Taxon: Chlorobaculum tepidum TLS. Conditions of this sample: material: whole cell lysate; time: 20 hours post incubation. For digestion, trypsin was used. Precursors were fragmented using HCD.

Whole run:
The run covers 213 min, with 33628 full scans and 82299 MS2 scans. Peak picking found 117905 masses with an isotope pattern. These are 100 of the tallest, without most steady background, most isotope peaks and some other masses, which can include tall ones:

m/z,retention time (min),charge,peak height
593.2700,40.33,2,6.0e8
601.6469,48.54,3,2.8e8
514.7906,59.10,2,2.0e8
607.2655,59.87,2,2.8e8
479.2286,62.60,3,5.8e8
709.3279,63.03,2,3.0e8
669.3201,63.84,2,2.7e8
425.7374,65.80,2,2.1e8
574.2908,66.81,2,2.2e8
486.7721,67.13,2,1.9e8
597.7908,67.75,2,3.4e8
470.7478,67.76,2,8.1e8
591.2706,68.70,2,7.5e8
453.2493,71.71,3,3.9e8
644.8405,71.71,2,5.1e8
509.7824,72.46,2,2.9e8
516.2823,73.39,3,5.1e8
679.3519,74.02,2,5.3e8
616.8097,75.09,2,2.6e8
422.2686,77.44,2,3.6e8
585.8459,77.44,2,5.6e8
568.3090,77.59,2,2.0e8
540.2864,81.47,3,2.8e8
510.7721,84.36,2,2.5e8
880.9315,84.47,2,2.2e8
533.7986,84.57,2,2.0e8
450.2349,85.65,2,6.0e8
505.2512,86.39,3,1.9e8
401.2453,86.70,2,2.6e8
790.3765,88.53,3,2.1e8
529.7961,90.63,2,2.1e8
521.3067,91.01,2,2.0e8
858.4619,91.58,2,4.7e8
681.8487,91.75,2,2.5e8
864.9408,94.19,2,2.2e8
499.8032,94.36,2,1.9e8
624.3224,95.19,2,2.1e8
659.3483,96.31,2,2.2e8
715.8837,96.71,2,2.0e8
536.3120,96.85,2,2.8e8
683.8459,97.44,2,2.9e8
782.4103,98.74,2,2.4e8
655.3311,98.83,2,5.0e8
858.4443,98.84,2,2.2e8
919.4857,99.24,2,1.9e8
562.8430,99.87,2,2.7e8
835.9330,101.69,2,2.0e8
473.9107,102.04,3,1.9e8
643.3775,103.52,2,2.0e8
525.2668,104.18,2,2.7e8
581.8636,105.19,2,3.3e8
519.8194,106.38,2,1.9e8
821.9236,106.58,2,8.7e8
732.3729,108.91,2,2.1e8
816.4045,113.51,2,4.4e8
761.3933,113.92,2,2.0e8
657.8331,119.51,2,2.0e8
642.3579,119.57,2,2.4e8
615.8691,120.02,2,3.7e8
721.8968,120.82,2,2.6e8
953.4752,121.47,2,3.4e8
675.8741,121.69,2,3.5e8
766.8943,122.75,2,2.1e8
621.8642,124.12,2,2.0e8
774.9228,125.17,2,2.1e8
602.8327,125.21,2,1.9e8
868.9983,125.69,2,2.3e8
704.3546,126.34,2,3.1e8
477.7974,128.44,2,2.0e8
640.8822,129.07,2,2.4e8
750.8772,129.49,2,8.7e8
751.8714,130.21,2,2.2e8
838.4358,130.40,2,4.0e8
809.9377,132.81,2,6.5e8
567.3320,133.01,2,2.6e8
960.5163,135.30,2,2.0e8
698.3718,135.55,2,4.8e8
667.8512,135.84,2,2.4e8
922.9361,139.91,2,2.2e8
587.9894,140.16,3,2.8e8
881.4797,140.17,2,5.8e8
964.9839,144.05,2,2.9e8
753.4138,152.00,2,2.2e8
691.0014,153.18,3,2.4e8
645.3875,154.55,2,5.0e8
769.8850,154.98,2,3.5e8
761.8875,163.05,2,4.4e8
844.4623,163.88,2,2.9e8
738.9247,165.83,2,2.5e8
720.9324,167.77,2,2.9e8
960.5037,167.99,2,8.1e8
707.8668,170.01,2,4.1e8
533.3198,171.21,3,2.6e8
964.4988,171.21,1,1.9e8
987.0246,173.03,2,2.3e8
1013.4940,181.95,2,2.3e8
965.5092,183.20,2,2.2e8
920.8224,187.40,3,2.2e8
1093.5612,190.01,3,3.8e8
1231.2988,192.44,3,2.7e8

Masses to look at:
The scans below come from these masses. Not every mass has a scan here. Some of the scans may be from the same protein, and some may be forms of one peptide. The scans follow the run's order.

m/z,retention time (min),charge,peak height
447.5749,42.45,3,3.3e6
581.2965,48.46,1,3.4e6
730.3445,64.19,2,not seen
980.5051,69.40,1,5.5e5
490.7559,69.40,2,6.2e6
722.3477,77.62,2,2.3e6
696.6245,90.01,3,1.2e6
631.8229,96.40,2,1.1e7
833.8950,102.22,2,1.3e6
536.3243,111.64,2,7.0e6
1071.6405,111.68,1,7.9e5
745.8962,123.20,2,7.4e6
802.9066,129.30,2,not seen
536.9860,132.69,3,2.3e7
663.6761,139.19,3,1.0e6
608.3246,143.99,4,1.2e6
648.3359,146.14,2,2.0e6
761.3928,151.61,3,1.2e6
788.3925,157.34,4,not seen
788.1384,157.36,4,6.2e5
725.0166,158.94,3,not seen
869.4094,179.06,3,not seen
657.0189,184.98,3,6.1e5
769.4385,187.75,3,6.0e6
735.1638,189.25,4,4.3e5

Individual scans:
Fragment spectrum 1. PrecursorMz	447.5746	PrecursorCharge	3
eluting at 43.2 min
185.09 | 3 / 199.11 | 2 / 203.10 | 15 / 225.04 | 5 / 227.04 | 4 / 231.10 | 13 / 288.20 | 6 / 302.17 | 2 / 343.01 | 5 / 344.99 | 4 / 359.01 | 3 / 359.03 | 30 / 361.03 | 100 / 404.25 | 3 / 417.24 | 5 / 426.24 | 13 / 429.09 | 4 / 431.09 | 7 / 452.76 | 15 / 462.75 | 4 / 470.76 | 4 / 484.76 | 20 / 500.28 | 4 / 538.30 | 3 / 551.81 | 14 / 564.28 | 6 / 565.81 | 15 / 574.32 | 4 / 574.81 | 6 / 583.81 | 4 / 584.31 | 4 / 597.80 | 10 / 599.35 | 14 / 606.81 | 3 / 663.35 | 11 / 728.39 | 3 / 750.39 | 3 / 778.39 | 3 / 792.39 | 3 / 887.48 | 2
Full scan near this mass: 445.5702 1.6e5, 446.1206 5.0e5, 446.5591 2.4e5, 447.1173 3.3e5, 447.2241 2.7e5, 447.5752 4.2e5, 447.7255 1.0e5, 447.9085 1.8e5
Peaks accounted for: 584.31 (y5), 462.75 (y8²⁺), 484.76 (b8²⁺), 597.80 (b10²⁺), 426.24 (precursor-CH4SO³⁺)
Putative IDs:
  M[Oxidation]LRPSRPNPEK [90%]

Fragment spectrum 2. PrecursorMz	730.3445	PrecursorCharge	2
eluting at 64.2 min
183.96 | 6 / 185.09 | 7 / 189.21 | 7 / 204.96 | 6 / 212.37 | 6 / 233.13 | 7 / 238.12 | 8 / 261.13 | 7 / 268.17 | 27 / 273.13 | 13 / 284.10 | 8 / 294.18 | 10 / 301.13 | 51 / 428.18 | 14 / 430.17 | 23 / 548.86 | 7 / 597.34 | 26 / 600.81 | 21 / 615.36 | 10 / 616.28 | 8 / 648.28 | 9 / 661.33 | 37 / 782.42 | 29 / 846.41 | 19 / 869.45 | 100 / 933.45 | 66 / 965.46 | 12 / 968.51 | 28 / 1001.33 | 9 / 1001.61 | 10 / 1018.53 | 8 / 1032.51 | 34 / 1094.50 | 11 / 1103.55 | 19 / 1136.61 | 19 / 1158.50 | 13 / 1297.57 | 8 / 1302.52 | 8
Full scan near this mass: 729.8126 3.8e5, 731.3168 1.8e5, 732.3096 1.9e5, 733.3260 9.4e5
Peaks accounted for: 661.33 (y5), 846.41 (y7), 933.45 (y8), 1032.51 (y9), 1103.55 (y10), 600.81 (y11²⁺), 428.18 (b5), 597.34 (y5-CH4SO), 782.42 (y7-CH4SO), 869.45 (y8-CH4SO), 968.51 (y9-CH4SO), 1136.61 (y11-CH4SO), 268.17 (int(PAV))
Putative IDs:
  DGSPAVSGQPM[Oxidation]LER [90%]

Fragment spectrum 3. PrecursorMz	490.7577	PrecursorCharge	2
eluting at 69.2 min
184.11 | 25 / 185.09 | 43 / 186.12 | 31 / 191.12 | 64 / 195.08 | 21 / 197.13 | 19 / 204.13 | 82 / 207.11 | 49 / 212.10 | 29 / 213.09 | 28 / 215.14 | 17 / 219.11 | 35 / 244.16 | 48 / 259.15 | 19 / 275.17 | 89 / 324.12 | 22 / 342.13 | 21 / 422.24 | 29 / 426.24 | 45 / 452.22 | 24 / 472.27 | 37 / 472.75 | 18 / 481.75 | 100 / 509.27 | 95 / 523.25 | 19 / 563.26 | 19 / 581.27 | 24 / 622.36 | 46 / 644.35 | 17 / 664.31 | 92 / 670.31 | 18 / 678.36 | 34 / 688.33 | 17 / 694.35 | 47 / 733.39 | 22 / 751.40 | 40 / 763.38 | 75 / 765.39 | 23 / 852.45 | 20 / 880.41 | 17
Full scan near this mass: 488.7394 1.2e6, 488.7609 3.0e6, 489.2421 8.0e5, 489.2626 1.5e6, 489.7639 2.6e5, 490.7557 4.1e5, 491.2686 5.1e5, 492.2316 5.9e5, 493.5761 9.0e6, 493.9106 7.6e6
Peaks accounted for: 204.13 (y2), 275.17 (y3), 422.24 (y4), 509.27 (y5), 622.36 (y6), 751.40 (y7), 852.45 (y8), 186.12 (y2-H2O), 733.39 (y7-H2O), 212.10 (b2-H2O), 213.09 (b2-NH3), 342.13 (b3-NH3), 688.33 (b6-H2O), 481.75 (precursor-H2O²⁺), 191.12 (int(FA-CO)), 219.11 (int(FA))
Putative IDs:
  QTELSFAGK [99%]

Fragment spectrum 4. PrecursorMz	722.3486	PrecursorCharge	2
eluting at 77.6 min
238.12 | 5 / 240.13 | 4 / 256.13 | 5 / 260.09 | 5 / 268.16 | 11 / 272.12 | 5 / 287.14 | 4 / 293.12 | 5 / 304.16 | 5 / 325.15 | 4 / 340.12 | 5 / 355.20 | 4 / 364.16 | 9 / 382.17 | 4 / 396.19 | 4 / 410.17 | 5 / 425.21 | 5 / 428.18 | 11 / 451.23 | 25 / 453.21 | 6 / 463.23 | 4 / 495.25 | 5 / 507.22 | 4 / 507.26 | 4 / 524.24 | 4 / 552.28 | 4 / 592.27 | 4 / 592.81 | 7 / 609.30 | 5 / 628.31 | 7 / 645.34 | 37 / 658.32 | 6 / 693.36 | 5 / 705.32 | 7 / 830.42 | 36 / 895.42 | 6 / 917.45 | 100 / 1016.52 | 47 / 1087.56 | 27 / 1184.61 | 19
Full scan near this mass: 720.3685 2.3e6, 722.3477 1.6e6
Against scan 2, this peptide measures about 15.99 Da lighter. Shared peaks include scan 2's b5. Moved by the same mass: that scan's y5 to 645.34, y7 to 830.42, y8 to 917.45, y9 to 1016.52, y10 to 1087.56.
Peaks accounted for: 304.16 (y2), 645.34 (y5), 830.42 (y7), 917.45 (y8), 1016.52 (y9), 1087.56 (y10), 1184.61 (y11), 592.81 (y11²⁺), 260.09 (b3), 428.18 (b5), 287.14 (y2-NH3), 628.31 (y5-NH3), 410.17 (b5-H2O), 238.12 (int(SPA-H2O)), 256.13 (int(SPA)), 268.16 (int(PAV)), 355.20 (int(SPAV))
Putative IDs:
  DGSPAVSGQPMLER [99%]

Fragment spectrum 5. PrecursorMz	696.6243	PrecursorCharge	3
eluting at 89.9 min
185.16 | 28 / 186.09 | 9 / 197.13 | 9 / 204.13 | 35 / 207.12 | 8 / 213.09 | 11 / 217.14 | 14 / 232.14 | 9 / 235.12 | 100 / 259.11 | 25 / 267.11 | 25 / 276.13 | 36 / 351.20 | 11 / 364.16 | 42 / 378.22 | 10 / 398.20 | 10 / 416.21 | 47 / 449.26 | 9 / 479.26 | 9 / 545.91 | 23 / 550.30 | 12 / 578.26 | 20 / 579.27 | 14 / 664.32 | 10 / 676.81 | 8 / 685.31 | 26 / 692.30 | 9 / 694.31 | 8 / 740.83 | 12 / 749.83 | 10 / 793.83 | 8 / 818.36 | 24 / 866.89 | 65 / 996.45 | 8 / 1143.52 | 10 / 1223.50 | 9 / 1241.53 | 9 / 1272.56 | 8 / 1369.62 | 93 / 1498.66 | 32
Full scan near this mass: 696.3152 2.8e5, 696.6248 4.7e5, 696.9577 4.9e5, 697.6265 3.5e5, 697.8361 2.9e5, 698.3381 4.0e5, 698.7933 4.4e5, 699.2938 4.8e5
Peaks accounted for: none made
Putative IDs: unassigned

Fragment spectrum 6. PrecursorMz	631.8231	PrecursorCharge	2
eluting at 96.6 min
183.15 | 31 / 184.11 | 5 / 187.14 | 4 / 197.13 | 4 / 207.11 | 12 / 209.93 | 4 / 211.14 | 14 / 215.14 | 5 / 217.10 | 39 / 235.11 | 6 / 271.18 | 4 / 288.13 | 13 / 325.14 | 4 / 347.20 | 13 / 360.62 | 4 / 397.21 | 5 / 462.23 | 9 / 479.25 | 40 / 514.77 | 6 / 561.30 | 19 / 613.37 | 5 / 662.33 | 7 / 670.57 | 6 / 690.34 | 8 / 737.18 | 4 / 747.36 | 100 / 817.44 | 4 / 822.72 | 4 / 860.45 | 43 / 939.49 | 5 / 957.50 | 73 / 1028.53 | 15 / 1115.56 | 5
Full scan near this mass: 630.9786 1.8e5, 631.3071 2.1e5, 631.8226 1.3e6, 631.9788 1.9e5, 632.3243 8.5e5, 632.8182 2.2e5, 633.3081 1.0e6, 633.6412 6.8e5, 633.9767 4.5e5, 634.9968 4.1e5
Peaks accounted for: 347.20 (y3), 462.23 (y4), 561.30 (y5), 690.34 (y6), 747.36 (y7), 860.45 (y8), 957.50 (y9), 479.25 (y9²⁺), 1028.53 (y10), 514.77 (y10²⁺), 1115.56 (y11), 235.11 (b2), 939.49 (y9-H2O), 217.10 (b2-H2O), 288.13 (b3-H2O), 207.11 (a2), 183.15 (int(PL-CO)), 211.14 (int(PL)), 397.21 (int(PLGE))
Putative IDs:
  FSAPLGEVDATR [99%]

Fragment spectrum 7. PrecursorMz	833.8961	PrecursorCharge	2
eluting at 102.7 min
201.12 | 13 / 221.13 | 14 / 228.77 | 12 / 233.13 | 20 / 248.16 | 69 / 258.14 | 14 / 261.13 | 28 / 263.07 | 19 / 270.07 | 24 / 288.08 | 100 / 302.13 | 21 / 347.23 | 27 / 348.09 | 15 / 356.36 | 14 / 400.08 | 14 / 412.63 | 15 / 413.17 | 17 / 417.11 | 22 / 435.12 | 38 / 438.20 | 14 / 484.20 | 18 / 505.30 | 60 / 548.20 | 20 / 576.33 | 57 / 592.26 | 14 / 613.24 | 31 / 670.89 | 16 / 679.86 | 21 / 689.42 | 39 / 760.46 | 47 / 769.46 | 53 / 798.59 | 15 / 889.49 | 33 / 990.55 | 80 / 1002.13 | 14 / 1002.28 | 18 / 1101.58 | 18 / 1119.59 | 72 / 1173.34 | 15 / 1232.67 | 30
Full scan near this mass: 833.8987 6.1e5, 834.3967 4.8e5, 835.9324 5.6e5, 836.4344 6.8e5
Peaks accounted for: 248.16 (y2), 347.23 (y3), 505.30 (y5), 576.33 (y6), 689.42 (y7), 760.46 (y8), 889.49 (y9), 990.55 (y10), 1119.59 (y11), 1232.67 (y12), 288.08 (b3), 435.12 (b4), 548.20 (b5), 1101.58 (y11-H2O), 270.07 (b3-H2O), 417.11 (b4-H2O), 484.20 (b5-CH4SO), 613.24 (b6-CH4SO), 201.12 (int(TV)), 233.13 (int(M[Oxidation]L-CO)), 258.14 (int(GTV)), 261.13 (int(M[Oxidation]L)), 263.07 (int(DM[Oxidation])), 302.13 (int(TEA))
Putative IDs:
  DGDM[Oxidation]LETEALAGTVTK [99%]

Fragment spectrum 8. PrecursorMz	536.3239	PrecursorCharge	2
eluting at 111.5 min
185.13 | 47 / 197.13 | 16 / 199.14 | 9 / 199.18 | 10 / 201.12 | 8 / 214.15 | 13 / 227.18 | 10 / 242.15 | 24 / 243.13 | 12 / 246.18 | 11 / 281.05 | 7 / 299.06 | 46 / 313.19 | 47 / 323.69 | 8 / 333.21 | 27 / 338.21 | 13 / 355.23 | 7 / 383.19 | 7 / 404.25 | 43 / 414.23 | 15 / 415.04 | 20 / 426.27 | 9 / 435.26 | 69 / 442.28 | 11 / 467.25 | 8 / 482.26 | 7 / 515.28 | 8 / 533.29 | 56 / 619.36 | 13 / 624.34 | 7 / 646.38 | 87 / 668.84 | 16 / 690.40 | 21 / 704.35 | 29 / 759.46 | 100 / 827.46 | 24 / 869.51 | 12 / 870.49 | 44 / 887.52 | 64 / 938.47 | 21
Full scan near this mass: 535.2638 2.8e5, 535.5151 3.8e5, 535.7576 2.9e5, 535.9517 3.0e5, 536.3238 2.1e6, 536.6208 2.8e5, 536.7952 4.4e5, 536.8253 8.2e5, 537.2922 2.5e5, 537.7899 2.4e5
Peaks accounted for: 246.18 (y2), 333.21 (y3), 404.25 (y4), 533.29 (y5), 646.38 (y6), 323.69 (y6²⁺), 759.46 (y7), 887.52 (y8), 185.13 (b2), 313.19 (b3), 426.27 (b4), 515.28 (y5-H2O), 869.51 (y8-H2O), 870.49 (y8-NH3), 435.26 (y8-H2O²⁺), 199.18 (int(LL-CO)), 214.15 (int(LQ-CO)), 227.18 (int(LL)), 242.15 (int(LQ)), 243.13 (int(LE)), 355.23 (int(LQL))
Putative IDs:
  ALQLLEASVK [99%]

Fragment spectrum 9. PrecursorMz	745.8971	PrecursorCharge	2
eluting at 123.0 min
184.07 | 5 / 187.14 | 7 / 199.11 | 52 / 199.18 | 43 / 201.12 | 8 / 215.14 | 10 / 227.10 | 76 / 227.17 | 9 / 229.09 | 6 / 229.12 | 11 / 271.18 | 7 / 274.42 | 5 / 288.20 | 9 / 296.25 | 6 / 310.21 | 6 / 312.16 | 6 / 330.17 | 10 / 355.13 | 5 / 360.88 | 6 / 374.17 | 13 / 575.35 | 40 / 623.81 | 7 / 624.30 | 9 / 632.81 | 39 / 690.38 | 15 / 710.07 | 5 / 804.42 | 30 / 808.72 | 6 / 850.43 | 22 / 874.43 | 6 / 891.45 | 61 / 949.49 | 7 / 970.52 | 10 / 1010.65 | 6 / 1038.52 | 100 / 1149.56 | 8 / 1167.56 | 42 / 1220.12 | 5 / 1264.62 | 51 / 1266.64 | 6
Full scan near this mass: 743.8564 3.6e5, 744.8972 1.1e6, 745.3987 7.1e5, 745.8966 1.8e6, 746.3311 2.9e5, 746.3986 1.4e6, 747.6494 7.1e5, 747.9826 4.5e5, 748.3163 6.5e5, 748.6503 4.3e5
Peaks accounted for: 288.20 (y2), 575.35 (y5), 690.38 (y6), 804.42 (y7), 891.45 (y8), 1038.52 (y9), 1167.56 (y10), 1264.62 (y11), 632.81 (y11²⁺), 227.17 (b2), 271.18 (y2-NH3), 874.43 (y8-NH3), 1149.56 (y10-H2O), 623.81 (y11-H2O²⁺), 624.30 (y11-NH3²⁺), 199.18 (a2), 199.11 (int(PE-CO)), 201.12 (int(TV)), 227.10 (int(PE)), 374.17 (int(PEF))
Putative IDs:
  LLPEFSNDSTVLR [99%]

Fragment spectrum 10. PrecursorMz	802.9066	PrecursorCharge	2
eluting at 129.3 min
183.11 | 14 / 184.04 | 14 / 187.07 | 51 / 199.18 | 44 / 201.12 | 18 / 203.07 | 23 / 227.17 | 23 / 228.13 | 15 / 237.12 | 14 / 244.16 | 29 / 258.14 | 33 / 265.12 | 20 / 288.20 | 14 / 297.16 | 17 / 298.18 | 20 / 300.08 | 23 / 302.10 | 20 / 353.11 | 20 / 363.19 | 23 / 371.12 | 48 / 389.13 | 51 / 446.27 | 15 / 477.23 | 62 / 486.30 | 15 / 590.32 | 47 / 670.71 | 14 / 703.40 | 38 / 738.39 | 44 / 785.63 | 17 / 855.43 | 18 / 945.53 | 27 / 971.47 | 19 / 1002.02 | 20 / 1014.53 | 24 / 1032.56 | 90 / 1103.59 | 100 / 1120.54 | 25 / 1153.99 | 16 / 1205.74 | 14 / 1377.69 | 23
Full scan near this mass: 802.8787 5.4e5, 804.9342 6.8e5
Peaks accounted for: 363.19 (y3), 477.23 (y4), 590.32 (y5), 703.40 (y6), 945.53 (y8), 1032.56 (y9), 1103.59 (y10), 187.07 (b2), 302.10 (b3), 389.13 (b4), 258.14 (y2-H2O), 371.12 (b4-H2O), 183.11 (int(SI-H2O)), 199.18 (int(LL-CO)), 201.12 (int(SI)), 203.07 (int(DS)), 227.17 (int(LL)), 228.13 (int(LN))
Putative IDs:
  ADDSIASELLLNSEK [99%]

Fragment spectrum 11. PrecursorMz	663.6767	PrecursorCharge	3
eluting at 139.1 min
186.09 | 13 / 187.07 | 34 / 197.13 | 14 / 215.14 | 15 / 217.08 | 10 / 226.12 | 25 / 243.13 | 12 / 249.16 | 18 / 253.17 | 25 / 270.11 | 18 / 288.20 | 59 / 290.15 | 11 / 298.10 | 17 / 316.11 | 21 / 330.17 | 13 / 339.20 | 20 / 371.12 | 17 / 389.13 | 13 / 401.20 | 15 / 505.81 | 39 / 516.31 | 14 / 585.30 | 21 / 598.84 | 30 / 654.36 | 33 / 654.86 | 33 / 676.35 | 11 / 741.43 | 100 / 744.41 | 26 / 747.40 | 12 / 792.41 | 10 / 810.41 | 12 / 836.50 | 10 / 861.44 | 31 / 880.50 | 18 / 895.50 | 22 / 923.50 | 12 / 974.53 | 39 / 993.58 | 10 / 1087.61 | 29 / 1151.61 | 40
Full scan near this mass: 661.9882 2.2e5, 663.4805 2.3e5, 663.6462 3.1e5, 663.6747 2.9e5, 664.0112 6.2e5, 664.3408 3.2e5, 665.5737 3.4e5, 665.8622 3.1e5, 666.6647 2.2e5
Against scan 10, this peptide measures about 384.21 Da heavier. The peaks in common include scan 10's b2 and b4. Moved by the same mass: scan 10's y3 to 747.40 (y6 here), y4 to 861.44 (y7 here), y5 to 974.53 (y8 here), y6 to 1087.61 (y9 here).
Peaks accounted for: 288.20 (y2), 747.40 (y6), 861.44 (y7), 974.53 (y8), 1087.61 (y9), 744.41 (y13²⁺), 187.07 (b2), 389.13 (b4), 371.12 (b4-H2O), 330.17 (int(SEL)), 401.20 (int(IASE))
Putative IDs:
  ADDSIASELLLNSEKDIR [90%]

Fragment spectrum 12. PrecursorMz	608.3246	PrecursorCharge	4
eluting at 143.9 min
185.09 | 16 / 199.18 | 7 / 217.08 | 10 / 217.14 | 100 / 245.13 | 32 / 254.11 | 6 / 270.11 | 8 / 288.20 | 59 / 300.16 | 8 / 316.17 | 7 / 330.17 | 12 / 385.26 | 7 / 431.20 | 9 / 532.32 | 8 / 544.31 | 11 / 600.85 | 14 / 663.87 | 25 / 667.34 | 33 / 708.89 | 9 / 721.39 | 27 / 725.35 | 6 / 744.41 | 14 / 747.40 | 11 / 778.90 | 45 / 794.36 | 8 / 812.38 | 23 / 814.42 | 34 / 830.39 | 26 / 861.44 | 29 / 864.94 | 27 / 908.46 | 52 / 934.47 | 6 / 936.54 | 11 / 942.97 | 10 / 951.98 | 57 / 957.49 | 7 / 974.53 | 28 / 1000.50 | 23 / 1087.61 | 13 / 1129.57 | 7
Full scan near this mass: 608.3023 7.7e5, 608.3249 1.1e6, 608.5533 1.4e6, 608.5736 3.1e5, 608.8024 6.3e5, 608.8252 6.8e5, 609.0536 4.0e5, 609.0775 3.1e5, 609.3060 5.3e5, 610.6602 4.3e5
Relative to scan 11, the neutral mass is about 441.26 Da heavier. Recurring here: that scan's y2, y6, y7, y8, y9 and y13²⁺. Shifted by that mass: scan 11's b4 to 830.39 (b8 here).
Peaks accounted for: 288.20 (y2), 747.40 (y6), 861.44 (y7), 974.53 (y8), 1087.61 (y9), 544.31 (y9²⁺), 600.85 (y10²⁺), 708.89 (y12²⁺), 744.41 (y13²⁺), 830.39 (b8), 725.35 (b7-H2O), 812.38 (b8-H2O), 330.17 (int(SEL))
Putative IDs:
  EALKADDSIASELLLNSEKDIR [90%]
Another precursor seems to contribute: MLADPSSTADDFSRPGHIFPLR (4+, m/z 608.30): 245.13 (b2), 316.17 (b3), 385.26 (y3), 431.20 (b4), 532.32 (y4), 936.54 (y8)

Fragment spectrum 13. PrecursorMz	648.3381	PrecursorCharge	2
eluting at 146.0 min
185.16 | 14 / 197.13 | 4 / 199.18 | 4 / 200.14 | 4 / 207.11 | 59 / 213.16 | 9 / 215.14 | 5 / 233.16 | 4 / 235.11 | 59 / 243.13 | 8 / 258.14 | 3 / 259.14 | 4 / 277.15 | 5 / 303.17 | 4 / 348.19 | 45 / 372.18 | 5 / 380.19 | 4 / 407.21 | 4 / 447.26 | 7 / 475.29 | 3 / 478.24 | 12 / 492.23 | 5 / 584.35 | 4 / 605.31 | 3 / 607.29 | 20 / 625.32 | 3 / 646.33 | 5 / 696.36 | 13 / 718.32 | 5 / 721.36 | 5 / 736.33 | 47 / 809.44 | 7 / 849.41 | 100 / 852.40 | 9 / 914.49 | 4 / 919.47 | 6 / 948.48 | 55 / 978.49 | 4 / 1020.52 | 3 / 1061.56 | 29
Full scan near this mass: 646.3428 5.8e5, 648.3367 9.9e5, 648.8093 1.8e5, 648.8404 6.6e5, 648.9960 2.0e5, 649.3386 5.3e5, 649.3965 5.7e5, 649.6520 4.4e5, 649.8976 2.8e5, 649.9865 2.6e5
Peaks accounted for: 407.21 (y3), 478.24 (y4), 607.29 (y5), 736.33 (y6), 849.41 (y7), 948.48 (y8), 1061.56 (y9), 235.11 (b2), 348.19 (b3), 447.26 (b4), 259.14 (y2-NH3), 718.32 (y6-H2O), 207.11 (a2), 185.16 (int(LV-CO)), 213.16 (int(LV)), 215.14 (int(LE-CO)), 243.13 (int(LE)), 372.18 (int(LEE))
Putative IDs:
  SFLVLEEAMTR [99%]

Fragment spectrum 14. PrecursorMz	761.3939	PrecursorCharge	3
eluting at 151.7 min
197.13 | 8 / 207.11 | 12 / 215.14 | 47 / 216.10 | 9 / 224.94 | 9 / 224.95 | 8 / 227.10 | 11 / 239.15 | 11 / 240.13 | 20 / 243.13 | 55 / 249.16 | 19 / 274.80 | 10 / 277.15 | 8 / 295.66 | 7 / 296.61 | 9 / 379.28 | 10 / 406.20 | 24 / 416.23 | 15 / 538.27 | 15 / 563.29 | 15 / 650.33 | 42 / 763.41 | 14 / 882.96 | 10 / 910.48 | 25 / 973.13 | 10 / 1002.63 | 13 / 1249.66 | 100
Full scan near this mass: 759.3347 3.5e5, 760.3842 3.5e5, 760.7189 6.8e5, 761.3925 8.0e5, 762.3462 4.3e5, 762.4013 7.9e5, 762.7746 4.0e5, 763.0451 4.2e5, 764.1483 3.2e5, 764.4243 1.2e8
Peaks accounted for: 416.23 (y4), 563.29 (y5), 650.33 (y6), 763.41 (y7), 910.48 (y8), 1249.66 (y11), 243.13 (b2), 406.20 (b3), 215.14 (a2), 227.10 (int(PE)), 249.16 (int(YL-CO)), 277.15 (int(YL))
Putative IDs:
  IEYLEEQKPELFLSFGSPR [90%]

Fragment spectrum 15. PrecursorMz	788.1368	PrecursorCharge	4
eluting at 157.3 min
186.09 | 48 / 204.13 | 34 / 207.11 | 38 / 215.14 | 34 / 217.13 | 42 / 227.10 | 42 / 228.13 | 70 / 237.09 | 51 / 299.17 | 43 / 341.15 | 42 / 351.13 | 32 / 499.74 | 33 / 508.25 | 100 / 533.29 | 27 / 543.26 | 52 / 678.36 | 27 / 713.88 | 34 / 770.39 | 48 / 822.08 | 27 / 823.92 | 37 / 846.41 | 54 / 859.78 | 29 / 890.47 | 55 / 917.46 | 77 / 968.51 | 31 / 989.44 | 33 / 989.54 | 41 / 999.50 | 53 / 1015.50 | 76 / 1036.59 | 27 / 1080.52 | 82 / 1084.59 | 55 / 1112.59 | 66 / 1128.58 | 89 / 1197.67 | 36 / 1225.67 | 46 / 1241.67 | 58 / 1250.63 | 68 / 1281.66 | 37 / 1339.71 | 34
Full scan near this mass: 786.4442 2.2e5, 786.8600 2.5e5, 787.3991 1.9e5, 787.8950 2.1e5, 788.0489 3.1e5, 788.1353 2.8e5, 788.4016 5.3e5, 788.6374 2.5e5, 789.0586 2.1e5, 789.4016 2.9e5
Peaks accounted for: 543.26 (y5), 770.39 (y7), 917.46 (y8), 1080.52 (y9), 1250.63 (y11), 846.41 (y15²⁺), 207.11 (a2), 341.15 (int(PEN))
Putative IDs:
  FSSTQVGKPFMTFPENTGLYFNLSHSGR [60%]

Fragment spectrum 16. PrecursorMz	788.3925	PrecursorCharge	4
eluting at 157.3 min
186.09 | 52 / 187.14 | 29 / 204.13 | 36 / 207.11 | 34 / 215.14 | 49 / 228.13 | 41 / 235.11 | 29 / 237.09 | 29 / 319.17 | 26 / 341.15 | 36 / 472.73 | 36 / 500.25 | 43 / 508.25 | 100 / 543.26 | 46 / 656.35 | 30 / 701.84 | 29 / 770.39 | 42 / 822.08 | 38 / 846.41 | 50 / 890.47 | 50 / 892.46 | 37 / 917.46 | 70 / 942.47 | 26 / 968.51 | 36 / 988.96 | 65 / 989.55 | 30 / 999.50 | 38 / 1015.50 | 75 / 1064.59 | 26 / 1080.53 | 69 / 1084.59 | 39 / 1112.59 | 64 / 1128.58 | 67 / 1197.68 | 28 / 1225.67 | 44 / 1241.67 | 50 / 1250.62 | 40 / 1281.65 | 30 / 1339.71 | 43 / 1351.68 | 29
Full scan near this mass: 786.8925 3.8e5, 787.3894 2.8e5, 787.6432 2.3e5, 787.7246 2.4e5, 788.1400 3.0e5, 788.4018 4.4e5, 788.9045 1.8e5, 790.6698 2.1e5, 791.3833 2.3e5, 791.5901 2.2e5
Peaks accounted for: 319.17 (y3), 543.26 (y5), 656.35 (y6), 770.39 (y7), 917.46 (y8), 1080.53 (y9), 1250.62 (y11), 1351.68 (y12), 846.41 (y15²⁺), 235.11 (b2), 207.11 (a2), 341.15 (int(PEN))
Putative IDs:
  FSSTQVGKPFMTFPENTGLYFNLSHSGR selected as M+1 [90%]

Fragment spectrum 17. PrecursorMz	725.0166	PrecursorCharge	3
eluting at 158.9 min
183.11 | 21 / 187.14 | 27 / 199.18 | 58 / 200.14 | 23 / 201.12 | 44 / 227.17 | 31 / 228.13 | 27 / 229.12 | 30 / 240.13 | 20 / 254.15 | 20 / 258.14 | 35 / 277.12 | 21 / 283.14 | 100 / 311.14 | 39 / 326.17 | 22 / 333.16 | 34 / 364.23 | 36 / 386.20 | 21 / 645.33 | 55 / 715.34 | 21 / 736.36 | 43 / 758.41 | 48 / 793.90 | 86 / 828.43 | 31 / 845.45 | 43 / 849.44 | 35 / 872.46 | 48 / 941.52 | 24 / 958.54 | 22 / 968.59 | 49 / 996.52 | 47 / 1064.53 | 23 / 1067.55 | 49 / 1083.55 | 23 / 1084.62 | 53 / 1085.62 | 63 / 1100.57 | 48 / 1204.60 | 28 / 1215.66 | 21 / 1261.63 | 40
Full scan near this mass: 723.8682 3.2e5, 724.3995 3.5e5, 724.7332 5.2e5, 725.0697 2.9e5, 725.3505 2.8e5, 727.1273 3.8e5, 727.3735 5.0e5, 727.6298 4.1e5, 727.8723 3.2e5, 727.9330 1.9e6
Peaks accounted for: 736.36 (y6), 849.44 (y7), 996.52 (y8), 1067.55 (y9), 1204.60 (y10), 1261.63 (y11), 793.90 (y14²⁺), 311.14 (b2), 283.14 (a2), 326.17 (int(EPV))
Putative IDs:
  FYFEPVEGHAFISFTPER [90%]

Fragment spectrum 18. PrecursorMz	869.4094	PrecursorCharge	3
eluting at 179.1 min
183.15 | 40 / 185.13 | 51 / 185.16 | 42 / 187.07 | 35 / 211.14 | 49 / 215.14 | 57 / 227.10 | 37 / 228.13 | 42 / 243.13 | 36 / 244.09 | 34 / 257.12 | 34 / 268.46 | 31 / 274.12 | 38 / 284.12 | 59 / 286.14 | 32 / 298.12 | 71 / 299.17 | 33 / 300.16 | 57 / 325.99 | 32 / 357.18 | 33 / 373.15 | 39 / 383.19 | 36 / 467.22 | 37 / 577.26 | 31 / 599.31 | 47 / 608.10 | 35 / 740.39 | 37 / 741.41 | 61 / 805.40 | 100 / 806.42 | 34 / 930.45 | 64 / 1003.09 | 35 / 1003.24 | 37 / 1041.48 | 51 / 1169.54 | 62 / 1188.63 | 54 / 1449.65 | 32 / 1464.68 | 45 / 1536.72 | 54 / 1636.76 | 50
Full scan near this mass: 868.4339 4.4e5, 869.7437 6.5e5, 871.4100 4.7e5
Peaks accounted for: 599.31 (y5), 930.45 (y8), 1464.68 (y12), 1636.76 (y14), 187.07 (b2), 373.15 (b3), 1041.48 (y9-NH3), 1169.54 (y10-NH3), 286.14 (int(GLD)), 299.17 (int(QGL)), 300.16 (int(LDA)), 357.18 (int(GLDA)), 467.22 (int(ESHL))
Putative IDs:
  ADWQGLDALTAFMQQTTESHLDK [90%]

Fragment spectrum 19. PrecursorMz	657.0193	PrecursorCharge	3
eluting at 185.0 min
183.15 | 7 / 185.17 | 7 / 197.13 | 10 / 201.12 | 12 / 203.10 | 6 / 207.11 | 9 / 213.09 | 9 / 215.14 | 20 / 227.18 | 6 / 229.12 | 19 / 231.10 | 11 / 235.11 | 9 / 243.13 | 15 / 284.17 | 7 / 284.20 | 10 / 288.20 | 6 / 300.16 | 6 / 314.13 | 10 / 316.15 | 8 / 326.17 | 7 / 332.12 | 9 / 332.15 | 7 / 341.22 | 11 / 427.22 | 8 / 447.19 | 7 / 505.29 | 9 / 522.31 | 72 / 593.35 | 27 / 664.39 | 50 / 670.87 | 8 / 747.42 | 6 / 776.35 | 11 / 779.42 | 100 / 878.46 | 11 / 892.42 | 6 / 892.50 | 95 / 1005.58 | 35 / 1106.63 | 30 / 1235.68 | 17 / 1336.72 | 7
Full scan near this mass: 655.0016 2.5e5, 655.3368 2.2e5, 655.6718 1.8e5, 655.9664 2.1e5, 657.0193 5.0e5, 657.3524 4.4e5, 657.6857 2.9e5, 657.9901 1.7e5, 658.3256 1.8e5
Peaks accounted for: 288.20 (y2), 522.31 (y4), 593.35 (y5), 664.39 (y6), 779.42 (y7), 892.50 (y8), 1005.58 (y9), 1106.63 (y10), 1235.68 (y11), 1336.72 (y12), 284.20 (b3), 505.29 (y4-NH3), 197.13 (int(TI-H2O)), 201.12 (int(LD-CO)), 203.10 (int(TE-CO)), 207.11 (int(SF-CO)), 213.09 (int(TE-H2O)), 215.14 (int(TI)), 227.18 (int(LL)), 229.12 (int(LD)), 231.10 (int(TE)), 235.11 (int(SF)), 300.16 (int(IDA)), 314.13 (int(TET-H2O)), 316.15 (int(LDS)), 332.15 (int(TET))
Putative IDs:
  GLLDSFTETIIDAAPHIR [99%]

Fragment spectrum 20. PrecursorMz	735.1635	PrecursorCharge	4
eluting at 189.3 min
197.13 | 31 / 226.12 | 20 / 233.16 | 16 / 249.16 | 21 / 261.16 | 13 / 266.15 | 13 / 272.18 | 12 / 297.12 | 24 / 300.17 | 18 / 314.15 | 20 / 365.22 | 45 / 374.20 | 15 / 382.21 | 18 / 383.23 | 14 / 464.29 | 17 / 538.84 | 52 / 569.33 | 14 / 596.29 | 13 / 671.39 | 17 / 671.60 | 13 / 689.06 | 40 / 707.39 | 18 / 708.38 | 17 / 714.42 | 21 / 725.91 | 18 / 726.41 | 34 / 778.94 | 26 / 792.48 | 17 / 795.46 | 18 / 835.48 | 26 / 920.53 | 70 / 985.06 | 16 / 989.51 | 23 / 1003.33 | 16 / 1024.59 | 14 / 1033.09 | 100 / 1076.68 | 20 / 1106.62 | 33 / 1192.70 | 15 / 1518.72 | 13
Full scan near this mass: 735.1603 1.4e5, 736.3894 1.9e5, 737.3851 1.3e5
Peaks accounted for: 1076.68 (y8), 538.84 (y8²⁺), 714.42 (y11²⁺), 778.94 (y12²⁺), 835.48 (y13²⁺), 920.53 (y15²⁺), 1033.09 (y17²⁺), 689.06 (y17³⁺), 1106.62 (y18²⁺), 314.15 (b3), 297.12 (b3-NH3), 596.29 (b5-NH3), 708.38 (b6-H2O), 226.12 (int(PQ)), 233.16 (int(IF-CO)), 261.16 (int(IF)), 272.18 (int(LW-CO)), 300.17 (int(LW))
Putative IDs:
  QNALWIFPQGLIEHVDKRPLLFFR [90%]

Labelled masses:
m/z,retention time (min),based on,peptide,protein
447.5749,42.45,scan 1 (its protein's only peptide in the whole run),M[Oxidation]LRPSRPNPEK,nuoA (rests on one peptide)
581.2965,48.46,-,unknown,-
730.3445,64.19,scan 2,DGSPAVSGQPM[Oxidation]LER,menF
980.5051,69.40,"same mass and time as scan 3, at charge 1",QTELSFAGK,menF
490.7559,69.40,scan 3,QTELSFAGK,menF
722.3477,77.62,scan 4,DGSPAVSGQPMLER,menF
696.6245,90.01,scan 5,unknown,-
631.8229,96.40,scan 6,FSAPLGEVDATR,menF
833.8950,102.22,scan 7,DGDM[Oxidation]LETEALAGTVTK,menF
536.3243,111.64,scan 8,ALQLLEASVK,menF
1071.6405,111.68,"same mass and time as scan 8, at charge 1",ALQLLEASVK,menF
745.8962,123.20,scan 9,LLPEFSNDSTVLR,menF
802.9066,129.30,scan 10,ADDSIASELLLNSEK,menF
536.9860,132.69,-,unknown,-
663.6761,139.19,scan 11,ADDSIASELLLNSEKDIR,menF
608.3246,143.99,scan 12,EALKADDSIASELLLNSEKDIR,menF
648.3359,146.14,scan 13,SFLVLEEAMTR,menF
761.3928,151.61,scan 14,IEYLEEQKPELFLSFGSPR,Phospholipid/glycerol acyltransferase domain-containing protein (Q8KDS7)
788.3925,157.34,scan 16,FSSTQVGKPFMTFPENTGLYFNLSHSGR selected as M+1,EntD/Gsp/HetI/Sfp family protein (Q8KAG6)
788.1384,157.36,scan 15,FSSTQVGKPFMTFPENTGLYFNLSHSGR (uncertain),"EntD/Gsp/HetI/Sfp family protein (Q8KAG6), if the peptide is right"
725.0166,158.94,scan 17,FYFEPVEGHAFISFTPER,menF
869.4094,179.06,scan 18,ADWQGLDALTAFMQQTTESHLDK,Phospholipid/glycerol acyltransferase domain-containing protein (Q8KDS7)
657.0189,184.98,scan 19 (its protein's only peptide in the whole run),GLLDSFTETIIDAAPHIR,ABC transporter permease (Q8KFR4) (rests on one peptide)
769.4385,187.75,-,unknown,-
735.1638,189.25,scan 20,QNALWIFPQGLIEHVDKRPLLFFR,Phospholipid/glycerol acyltransferase domain-containing protein (Q8KDS7)

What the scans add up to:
- Scans 2, 3, 4, 6, 7, 8, 9, 10, 11, 12, 13 and 17: 11 peptides of Isochorismate synthase MenF (menF, Q8KBE9). These scans cover residues 33-42, 49-74, 116-126, 249-257, 277-294, 299-336 and 381-393 of its 488 residues.
- Scans 14, 18 and 20: 3 peptides of Phospholipid/glycerol acyltransferase domain-containing protein (CT0967, Q8KDS7). These scans cover residues 122-145, 170-188 and 193-215 of its 257 residues.